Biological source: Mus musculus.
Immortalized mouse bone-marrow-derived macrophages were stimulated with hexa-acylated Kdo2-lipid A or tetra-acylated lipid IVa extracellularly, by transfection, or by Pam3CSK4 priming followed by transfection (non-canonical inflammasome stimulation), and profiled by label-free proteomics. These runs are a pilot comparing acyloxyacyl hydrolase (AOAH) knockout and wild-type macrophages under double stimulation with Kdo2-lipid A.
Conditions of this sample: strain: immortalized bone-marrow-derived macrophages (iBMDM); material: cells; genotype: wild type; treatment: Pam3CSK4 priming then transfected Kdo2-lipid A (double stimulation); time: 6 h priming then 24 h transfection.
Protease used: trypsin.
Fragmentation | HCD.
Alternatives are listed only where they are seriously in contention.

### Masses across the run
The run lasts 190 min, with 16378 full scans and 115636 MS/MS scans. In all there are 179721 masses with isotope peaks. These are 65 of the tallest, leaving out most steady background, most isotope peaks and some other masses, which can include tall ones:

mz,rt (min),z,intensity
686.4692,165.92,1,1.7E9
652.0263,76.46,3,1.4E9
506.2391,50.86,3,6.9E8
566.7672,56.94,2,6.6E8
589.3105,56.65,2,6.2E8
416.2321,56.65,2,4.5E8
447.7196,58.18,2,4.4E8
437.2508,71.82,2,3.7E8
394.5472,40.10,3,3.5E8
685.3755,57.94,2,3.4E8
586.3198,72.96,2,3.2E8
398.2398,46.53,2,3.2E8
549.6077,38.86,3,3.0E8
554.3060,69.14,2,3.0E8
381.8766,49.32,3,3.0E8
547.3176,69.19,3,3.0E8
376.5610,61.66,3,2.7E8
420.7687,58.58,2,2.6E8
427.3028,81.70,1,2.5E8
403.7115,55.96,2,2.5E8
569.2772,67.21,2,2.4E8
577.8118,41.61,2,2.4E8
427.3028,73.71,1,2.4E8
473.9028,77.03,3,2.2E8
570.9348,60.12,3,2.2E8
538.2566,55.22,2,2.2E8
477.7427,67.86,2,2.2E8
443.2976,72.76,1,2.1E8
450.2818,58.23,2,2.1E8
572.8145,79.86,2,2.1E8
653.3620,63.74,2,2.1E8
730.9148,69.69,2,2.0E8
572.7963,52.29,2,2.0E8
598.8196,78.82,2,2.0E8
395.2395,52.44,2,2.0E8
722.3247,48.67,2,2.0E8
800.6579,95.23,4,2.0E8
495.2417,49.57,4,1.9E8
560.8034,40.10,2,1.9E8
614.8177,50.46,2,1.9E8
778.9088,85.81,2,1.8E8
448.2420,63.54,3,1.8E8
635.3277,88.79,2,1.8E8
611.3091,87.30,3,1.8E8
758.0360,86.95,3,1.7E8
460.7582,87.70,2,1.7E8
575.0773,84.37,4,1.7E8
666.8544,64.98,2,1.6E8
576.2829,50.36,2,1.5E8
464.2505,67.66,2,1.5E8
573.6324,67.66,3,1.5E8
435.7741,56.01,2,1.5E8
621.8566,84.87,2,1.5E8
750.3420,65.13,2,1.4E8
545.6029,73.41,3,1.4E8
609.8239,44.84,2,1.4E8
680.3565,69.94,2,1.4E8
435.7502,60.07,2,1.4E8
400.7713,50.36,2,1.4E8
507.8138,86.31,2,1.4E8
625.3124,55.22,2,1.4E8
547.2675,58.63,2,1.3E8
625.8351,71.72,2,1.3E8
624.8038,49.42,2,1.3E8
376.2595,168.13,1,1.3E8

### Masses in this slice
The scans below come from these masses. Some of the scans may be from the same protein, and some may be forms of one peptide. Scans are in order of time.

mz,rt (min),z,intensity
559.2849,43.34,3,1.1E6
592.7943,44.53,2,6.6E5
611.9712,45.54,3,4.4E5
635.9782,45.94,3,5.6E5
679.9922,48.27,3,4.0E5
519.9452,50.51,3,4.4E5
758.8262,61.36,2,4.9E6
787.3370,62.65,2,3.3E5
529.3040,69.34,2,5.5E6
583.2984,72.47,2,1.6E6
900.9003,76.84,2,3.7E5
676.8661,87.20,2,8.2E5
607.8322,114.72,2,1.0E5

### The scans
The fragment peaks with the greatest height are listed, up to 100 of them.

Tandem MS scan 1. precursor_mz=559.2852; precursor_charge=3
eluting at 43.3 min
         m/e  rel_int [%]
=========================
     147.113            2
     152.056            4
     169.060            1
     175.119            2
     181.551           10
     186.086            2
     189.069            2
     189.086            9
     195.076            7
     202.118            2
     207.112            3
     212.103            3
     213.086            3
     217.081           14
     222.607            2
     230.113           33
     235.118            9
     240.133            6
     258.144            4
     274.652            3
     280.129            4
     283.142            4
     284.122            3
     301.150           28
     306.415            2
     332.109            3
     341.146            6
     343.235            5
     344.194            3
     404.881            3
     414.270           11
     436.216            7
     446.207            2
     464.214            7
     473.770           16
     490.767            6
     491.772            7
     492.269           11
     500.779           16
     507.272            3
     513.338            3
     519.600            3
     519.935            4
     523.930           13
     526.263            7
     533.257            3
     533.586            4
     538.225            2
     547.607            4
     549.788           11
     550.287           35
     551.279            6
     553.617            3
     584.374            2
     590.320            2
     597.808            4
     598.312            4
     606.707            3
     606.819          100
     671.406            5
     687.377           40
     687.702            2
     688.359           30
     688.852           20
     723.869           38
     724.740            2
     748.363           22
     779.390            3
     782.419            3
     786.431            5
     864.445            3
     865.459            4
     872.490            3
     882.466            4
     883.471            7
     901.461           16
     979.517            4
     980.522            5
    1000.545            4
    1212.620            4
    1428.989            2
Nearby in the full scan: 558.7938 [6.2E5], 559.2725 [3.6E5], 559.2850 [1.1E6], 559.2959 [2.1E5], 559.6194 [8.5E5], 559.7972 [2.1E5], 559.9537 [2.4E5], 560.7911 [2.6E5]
Peptide call: TQAYPDQK(cam)PGTSGLR
P(correct): 90%
Alternative assignments: none
Labelled peaks:
175.119: y(1)
189.086: internal-TS
202.118: a(2)
212.103: b(2)-H2O
213.086: b(2)-NH3
230.113: b(2)
240.133: internal-SGL-H2O
258.144: internal-SGL
283.142: b(3)-H2O
284.122: b(3)-NH3
301.150: b(3)
341.146: internal-PDQ
344.194: y(7)++
436.216: a(4)
446.207: b(4)-H2O
464.214: b(4)
491.772: y(9)-H2O++
492.269: y(9)-NH3++
500.779: y(9)++
526.263: internal-PDQK(cam)
549.788: y(10)-NH3++
553.617: parent-NH3+++
590.320: y(6)
597.808: y(11)-H2O++
598.312: y(11)-NH3++
606.819: y(11)++
687.377: y(7)
688.359: y(12)++
723.869: y(13)++
779.390: y(14)-NH3++
872.490: y(8)
1000.545: y(9)
1212.620: y(11)

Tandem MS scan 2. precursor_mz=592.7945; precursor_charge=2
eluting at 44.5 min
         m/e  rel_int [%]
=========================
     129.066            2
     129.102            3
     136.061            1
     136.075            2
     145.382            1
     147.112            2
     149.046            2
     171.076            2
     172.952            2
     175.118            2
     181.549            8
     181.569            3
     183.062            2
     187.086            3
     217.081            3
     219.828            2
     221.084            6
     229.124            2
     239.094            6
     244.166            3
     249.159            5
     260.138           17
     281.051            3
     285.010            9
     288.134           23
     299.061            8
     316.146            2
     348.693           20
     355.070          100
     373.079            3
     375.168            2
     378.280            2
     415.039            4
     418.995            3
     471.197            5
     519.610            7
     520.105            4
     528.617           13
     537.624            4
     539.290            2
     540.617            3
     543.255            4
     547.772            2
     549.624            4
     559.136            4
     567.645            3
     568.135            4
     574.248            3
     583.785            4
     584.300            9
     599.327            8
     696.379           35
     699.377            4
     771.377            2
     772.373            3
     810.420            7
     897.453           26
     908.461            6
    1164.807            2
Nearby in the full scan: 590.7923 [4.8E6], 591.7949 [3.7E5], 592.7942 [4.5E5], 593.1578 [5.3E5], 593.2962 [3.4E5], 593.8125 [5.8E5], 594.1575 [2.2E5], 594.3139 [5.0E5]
Peptide call: TWSNPPAQGAR
P(correct): 99%
Alternative assignments: none
Labelled peaks:
175.118: y(1)
260.138: a(2)
288.134: b(2)
348.693: y(7)++
375.168: b(3)
471.197: b(4)-H2O
583.785: parent-H2O++
599.327: y(6)
696.379: y(7)
810.420: y(8)
897.453: y(9)

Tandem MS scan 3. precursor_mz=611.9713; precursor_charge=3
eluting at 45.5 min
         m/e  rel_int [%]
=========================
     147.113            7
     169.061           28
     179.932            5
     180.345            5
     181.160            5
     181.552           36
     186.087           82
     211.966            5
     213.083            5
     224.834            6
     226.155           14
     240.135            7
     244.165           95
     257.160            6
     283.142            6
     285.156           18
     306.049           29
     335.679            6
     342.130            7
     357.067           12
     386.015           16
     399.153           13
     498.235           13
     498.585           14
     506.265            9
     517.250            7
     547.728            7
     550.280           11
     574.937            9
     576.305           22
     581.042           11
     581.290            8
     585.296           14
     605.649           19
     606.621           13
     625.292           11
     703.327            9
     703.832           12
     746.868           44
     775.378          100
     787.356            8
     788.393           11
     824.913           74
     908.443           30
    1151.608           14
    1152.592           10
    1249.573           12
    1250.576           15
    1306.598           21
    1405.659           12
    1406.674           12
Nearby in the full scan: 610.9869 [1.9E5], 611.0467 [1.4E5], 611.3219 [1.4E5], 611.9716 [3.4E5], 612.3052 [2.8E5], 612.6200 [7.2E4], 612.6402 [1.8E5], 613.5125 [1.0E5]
Peptide call: GQVGPEDPKGQVGPEDPK
P(correct): 90%
Alternative assignments: none
Labelled peaks:
147.113: y(1)
169.061: b(2)-NH3
186.087: b(2)
226.155: y(2)-H2O
244.165: y(2)
257.160: a(3)
285.156: b(3)
342.130: internal-PED
399.153: internal-GPED
550.280: y(16)+++
576.305: y(11)++
746.868: y(14)++
775.378: y(15)++
787.356: b(16)-NH3++
824.913: y(16)++
908.443: b(9)
1151.608: y(11)

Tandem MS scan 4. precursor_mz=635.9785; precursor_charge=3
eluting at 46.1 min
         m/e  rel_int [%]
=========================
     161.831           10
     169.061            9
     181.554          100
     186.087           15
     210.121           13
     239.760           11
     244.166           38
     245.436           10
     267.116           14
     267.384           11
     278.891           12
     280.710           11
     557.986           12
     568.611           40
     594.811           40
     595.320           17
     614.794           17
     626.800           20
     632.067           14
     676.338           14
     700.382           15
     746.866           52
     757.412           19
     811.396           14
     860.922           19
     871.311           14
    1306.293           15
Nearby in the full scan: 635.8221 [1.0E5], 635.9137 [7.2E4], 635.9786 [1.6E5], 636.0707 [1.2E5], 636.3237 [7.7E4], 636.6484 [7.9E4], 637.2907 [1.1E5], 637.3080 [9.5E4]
Peptide call: GQVEPEDPKGQVGPEDPK
P(correct): 60%
Alternative assignments: none
Labelled peaks:
169.061: b(2)-NH3
186.087: b(2)
244.166: y(2)
746.866: y(14)++
811.396: y(15)++
860.922: y(16)++

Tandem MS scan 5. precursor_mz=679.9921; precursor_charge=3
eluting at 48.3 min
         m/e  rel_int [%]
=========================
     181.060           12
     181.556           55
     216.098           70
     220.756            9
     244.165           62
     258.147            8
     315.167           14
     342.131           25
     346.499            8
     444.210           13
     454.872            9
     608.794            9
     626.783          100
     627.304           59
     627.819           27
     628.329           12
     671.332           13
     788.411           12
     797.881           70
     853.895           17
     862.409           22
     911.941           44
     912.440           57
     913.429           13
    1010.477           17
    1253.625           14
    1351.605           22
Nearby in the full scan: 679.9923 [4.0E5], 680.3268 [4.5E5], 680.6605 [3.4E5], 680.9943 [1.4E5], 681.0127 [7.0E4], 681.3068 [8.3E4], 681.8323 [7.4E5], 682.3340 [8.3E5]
Peptide call: SQVEPEDPKSQVEPEDPK
P(correct): 90%
Alternative assignments: none
Labelled peaks:
216.098: b(2)
244.165: y(2)
315.167: b(3)
342.131: internal-PED
444.210: b(4)
797.881: y(14)++
853.895: y(15)-NH3++
862.409: y(15)++
911.941: y(16)++
912.440: y(16)++ isotope
1010.477: b(9)
1253.625: y(11)

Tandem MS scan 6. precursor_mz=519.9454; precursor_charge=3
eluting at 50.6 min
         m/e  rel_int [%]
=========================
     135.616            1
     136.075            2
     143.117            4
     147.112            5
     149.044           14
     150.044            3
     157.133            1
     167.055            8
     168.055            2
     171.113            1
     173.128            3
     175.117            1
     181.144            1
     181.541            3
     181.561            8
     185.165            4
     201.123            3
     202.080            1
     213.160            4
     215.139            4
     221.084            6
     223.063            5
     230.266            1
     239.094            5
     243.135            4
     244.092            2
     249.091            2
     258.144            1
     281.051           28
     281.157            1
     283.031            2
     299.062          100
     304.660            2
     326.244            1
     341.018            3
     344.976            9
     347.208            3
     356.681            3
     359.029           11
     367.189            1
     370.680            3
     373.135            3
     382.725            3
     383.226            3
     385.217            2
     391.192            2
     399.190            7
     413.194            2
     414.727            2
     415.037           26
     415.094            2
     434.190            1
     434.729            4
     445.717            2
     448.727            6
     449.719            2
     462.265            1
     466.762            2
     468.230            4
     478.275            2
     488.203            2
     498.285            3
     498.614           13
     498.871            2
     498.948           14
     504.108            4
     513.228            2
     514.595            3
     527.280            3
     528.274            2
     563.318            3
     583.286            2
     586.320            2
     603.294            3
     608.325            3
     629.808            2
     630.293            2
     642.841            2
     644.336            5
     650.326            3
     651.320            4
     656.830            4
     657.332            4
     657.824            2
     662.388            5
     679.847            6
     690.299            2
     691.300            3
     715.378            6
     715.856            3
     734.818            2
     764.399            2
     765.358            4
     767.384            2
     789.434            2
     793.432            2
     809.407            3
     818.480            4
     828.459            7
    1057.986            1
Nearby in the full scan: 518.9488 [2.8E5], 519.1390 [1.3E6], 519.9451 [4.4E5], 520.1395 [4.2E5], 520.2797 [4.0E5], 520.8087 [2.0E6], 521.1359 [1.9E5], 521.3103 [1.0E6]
Peptide call: RIDAM(ox)HGVVGPYVK
P(correct): 75%
Alternative assignments: none
Labelled peaks:
136.075: imm. Y
147.112: y(1)
370.680: b(6)++
385.217: b(3)
399.190: b(7)++
448.727: b(8)++
478.275: y(9)++
498.614: parent-CH4SO+++
498.948: parent-CH4SO+++ isotope
563.318: y(5)
603.294: b(5)
656.830: b(12)++
657.332: b(12)++ isotope
662.388: y(6)
818.480: y(8)

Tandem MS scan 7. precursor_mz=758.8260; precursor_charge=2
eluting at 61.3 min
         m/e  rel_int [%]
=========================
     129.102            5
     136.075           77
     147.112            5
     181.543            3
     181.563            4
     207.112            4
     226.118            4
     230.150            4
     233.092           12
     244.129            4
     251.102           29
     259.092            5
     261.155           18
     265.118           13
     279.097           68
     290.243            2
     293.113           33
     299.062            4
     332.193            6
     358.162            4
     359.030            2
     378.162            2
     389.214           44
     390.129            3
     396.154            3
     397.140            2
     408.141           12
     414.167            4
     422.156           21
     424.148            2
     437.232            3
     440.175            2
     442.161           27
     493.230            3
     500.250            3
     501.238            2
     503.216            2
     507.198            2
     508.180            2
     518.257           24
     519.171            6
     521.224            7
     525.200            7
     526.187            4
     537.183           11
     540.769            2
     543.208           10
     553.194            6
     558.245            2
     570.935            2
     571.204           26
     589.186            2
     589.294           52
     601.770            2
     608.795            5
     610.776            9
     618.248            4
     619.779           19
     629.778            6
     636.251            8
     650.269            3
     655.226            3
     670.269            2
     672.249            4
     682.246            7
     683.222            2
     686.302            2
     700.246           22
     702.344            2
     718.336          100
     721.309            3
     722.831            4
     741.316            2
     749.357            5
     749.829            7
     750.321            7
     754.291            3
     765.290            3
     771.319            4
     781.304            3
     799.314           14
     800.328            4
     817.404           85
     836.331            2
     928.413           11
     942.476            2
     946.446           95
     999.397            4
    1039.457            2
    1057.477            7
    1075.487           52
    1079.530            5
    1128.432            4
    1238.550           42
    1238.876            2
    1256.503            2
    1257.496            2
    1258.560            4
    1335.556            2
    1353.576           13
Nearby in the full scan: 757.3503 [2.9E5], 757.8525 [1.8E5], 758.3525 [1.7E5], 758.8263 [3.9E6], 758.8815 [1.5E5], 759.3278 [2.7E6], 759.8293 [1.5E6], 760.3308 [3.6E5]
Peptide call: YDYEEVEAEGANK
P(correct): 99%
Alternative assignments: none
Labelled peaks:
129.102: y(1)-H2O
136.075: imm. Y
147.112: y(1)
244.129: y(2)-NH3
251.102: a(2)
259.092: internal-EE
261.155: y(2)
265.118: internal-YE-CO
279.097: b(2)
293.113: internal-YE
332.193: y(3)
358.162: internal-EEV
389.214: y(4)
390.129: internal-DYE-H2O
408.141: internal-DYE
414.167: a(3)
422.156: internal-YEE
424.148: b(3)-H2O
442.161: b(3)
500.250: y(5)-H2O
518.257: y(5)
521.224: internal-YEEV
537.183: internal-DYEE
543.208: a(4)
553.194: b(4)-H2O
571.204: b(4)
589.294: y(6)
610.776: y(11)-H2O++
619.779: y(11)++
672.249: a(5)
700.246: b(5)
718.336: y(7)
771.319: a(6)
781.304: b(6)-H2O
799.314: b(6)
817.404: y(8)
946.446: y(9)
999.397: b(8)
1057.477: y(10)-H2O
1075.487: y(10)
1128.432: b(9)
1238.550: y(11)
1256.503: b(11)
1257.496: b(11) isotope
1353.576: y(12)

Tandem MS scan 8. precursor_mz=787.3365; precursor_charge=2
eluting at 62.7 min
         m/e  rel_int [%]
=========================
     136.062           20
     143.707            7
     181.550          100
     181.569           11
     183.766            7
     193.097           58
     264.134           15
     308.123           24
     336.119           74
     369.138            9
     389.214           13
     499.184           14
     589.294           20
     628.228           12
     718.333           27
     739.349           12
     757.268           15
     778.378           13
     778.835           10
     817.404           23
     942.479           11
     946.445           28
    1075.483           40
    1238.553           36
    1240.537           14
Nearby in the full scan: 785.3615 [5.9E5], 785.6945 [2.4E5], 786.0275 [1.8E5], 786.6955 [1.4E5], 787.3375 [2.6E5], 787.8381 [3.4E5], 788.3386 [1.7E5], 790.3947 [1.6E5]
Against scan 7, this peptide measures about 57.02 Da heavier. Shared peaks include scan 7's y(4), y(6), y(7), y(8), y(9), y(10) and y(11). Shifted by that mass: that scan's b(2) to 336.119, b(3) to 499.184, b(4) to 628.228, b(5) to 757.268.
Peptide call: (cam)-YDYEEVEAEGANK
P(correct): 70%
Alternative assignments: none
Labelled peaks:
193.097: a(1)
308.123: a(2)
336.119: b(2)
389.214: y(4)
499.184: b(3)
589.294: y(6)
628.228: b(4)
718.333: y(7)
757.268: b(5)
817.404: y(8)
946.445: y(9)
1075.483: y(10)
1238.553: y(11)

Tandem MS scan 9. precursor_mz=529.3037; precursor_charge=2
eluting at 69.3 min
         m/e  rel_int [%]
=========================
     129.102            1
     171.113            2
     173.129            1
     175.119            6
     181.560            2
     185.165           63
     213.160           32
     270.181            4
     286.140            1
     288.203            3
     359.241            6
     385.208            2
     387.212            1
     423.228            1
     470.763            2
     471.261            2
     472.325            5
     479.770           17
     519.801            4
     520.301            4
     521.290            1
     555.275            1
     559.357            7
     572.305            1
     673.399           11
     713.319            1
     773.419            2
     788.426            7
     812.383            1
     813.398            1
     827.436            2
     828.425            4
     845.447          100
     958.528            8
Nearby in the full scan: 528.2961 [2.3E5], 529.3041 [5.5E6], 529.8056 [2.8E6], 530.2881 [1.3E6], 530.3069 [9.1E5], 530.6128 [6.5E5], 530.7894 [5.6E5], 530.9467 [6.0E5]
Peptide call: VLGDNSLAIR
P(correct): 99%
Alternative assignments: none
Labelled peaks:
171.113: internal-LG
175.119: y(1)
185.165: a(2)
213.160: b(2)
270.181: b(3)
286.140: internal-LGD
288.203: y(2)
359.241: y(3)
385.208: b(4)
423.228: y(8)++
470.763: y(9)-H2O++
471.261: y(9)-NH3++
472.325: y(4)
479.770: y(9)++
520.301: parent-H2O++
559.357: y(5)
673.399: y(6)
788.426: y(7)
827.436: y(8)-H2O
828.425: y(8)-NH3
845.447: y(8)
958.528: y(9)

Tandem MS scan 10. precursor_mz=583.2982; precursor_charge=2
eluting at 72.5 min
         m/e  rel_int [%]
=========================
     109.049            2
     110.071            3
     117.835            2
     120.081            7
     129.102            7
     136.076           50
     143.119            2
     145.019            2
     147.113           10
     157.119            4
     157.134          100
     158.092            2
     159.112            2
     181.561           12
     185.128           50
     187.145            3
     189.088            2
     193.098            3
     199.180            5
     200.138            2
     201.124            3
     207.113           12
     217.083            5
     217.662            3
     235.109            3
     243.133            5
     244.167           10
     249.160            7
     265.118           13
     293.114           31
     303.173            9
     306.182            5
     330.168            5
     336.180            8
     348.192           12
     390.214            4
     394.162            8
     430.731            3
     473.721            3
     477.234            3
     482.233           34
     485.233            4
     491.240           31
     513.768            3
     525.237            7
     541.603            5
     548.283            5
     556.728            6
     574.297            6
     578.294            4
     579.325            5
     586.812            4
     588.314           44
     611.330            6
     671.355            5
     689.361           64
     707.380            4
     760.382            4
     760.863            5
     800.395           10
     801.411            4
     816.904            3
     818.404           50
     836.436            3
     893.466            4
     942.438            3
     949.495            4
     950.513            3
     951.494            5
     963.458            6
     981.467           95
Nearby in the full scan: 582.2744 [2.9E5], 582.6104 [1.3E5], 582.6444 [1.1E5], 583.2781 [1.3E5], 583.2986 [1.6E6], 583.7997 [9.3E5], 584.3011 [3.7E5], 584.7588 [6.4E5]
Peptide call: ALYETPTGWK
P(correct): 99%
Alternative assignments: none
Labelled peaks:
129.102: y(1)-H2O
136.076: imm. Y
147.113: y(1)
157.134: a(2)
185.128: b(2)
265.118: internal-YE-CO
293.114: internal-YE
336.180: y(6)-H2O++
348.192: b(3)
390.214: y(3)
394.162: internal-YET
477.234: b(4)
482.233: y(8)-H2O++
491.240: y(8)++
574.297: parent-H2O++
588.314: y(5)
671.355: y(6)-H2O
689.361: y(6)
800.395: y(7)-H2O
818.404: y(7)
963.458: y(8)-H2O
981.467: y(8)

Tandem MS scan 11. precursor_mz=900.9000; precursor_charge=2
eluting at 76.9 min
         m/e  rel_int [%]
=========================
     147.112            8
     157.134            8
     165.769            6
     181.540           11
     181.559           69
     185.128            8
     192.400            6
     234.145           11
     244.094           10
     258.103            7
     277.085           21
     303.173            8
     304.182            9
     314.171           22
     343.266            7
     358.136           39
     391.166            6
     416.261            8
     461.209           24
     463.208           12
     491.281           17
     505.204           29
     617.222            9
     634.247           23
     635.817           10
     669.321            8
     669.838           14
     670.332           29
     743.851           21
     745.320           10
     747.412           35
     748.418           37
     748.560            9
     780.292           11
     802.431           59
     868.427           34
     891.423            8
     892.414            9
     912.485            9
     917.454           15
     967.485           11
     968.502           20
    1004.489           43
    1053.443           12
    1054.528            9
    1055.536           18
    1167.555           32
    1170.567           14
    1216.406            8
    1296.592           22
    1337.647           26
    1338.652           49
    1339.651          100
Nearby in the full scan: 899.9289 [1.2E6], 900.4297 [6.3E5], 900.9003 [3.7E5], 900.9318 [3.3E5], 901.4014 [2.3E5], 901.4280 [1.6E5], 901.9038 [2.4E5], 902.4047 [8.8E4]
Peptide call: (cam)-ADNFEYSDPVDGSISK
P(correct): 60%
Alternative assignments: AD(cam)NFEYSDPVDGSISK [10%]
These differ only in where the modification sits.
Labelled peaks for the leading candidate:
147.112: y(1)
234.145: y(2)
244.094: b(2)
358.136: b(3)
491.281: y(5)
505.204: b(4)
617.222: b(5)-NH3
634.247: b(5)
780.292: b(6)-NH3
802.431: y(8)
917.454: y(9)
1004.489: y(10)
1167.555: y(11)
1296.592: y(12)

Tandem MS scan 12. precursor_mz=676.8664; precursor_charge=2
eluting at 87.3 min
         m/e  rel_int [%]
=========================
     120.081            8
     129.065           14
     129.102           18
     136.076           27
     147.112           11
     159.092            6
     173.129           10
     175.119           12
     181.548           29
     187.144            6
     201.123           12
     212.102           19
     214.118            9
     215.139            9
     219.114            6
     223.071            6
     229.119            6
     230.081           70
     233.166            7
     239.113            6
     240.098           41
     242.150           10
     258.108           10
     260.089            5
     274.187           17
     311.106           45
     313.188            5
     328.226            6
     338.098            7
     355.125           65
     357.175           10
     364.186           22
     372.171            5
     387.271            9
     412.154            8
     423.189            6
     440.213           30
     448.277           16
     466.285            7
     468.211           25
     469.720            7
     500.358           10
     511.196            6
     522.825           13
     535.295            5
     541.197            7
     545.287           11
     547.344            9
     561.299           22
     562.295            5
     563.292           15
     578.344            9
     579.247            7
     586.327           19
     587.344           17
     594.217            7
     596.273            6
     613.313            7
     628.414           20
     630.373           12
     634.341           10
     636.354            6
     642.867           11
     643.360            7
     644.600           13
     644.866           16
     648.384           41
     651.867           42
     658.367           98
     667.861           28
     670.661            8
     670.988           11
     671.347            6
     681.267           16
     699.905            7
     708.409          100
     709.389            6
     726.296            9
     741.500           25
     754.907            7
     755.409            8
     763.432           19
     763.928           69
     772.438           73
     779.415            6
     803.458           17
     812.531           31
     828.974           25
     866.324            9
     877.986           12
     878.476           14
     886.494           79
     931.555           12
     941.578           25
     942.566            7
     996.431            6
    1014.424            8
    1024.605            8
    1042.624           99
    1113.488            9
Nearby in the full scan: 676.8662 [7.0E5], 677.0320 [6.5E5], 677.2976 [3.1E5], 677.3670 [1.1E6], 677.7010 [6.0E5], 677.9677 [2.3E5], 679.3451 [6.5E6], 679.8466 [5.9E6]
Peptide call: YM(ox)TEAIQLIVR
P(correct): 99%
Alternative assignments: none
Labelled peaks:
136.076: imm. Y
175.119: y(1)
274.187: y(2)
311.106: b(2)
313.188: internal-AIQ
387.271: y(3)
412.154: b(3)
500.358: y(4)
541.197: b(4)
586.327: y(10)-H2O++
594.217: b(5)-H2O
628.414: y(5)
644.866: parent-CH4SO++
667.861: parent-H2O++
741.500: y(6)
812.531: y(7)
941.578: y(8)
1024.605: y(9)-H2O
1042.624: y(9)

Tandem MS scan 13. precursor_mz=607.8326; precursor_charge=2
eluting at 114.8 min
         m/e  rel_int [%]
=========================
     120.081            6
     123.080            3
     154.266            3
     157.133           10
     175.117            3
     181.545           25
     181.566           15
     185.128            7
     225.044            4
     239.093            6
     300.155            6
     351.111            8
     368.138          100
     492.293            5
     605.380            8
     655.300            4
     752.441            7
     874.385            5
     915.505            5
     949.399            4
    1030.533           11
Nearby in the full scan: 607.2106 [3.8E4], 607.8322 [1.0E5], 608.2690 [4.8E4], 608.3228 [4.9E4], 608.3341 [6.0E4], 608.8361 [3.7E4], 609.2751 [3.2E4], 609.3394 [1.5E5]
Peptide call: ALDYFLFAVR
P(correct): 99%
Alternative assignments: none
Labelled peaks:
120.081: imm. F
157.133: a(2)
175.117: y(1)
185.128: b(2)
300.155: b(3)
492.293: y(4)
605.380: y(5)
752.441: y(6)
915.505: y(7)
1030.533: y(8)

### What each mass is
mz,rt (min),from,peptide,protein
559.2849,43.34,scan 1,TQAYPDQK(cam)PGTSGLR,Pgm1
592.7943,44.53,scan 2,TWSNPPAQGAR,Got1
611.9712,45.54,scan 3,GQVGPEDPKGQVGPEDPK,Ogfr
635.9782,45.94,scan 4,GQVEPEDPKGQVGPEDPK (uncertain),"Ogfr, if the peptide is right"
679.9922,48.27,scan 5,SQVEPEDPKSQVEPEDPK,Ogfr
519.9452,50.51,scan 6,RIDAM(ox)HGVVGPYVK (uncertain),"Pgm1, if the peptide is right"
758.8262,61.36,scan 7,YDYEEVEAEGANK,Pgm1
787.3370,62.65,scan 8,(cam)-YDYEEVEAEGANK (uncertain),"Pgm1, if the peptide is right"
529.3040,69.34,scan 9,VLGDNSLAIR,Got1
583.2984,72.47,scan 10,ALYETPTGWK,Pgm1
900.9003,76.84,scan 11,(cam)-ADNFEYSDPVDGSISK (uncertain),"Pgm1, if the peptide is right"
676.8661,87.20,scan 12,YM(ox)TEAIQLIVR,Pgm1
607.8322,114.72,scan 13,ALDYFLFAVR,Ogfr

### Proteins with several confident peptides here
- Scans 1, 7, 10 and 12: 4 peptides of Phosphoglucomutase-1 (Pgm1, Q9D0F9). These scans cover residues 9-23, 66-76, 351-360 and 428-440 of its 562 residues. Scans 6, 8 and 11 may belong here too.
- Scans 2 and 9: 2 peptides of Aspartate aminotransferase, cytoplasmic (Got1, P05201). These scans cover residues 88-97 and 295-305 of its 413 residues.
- Scans 3, 5 and 13: 3 peptides of Opioid growth factor receptor (Ogfr, Q99PG2). These scans cover residues 243-252, 518-535 and 554-571 of its 633 residues. Scan 4 may belong here too.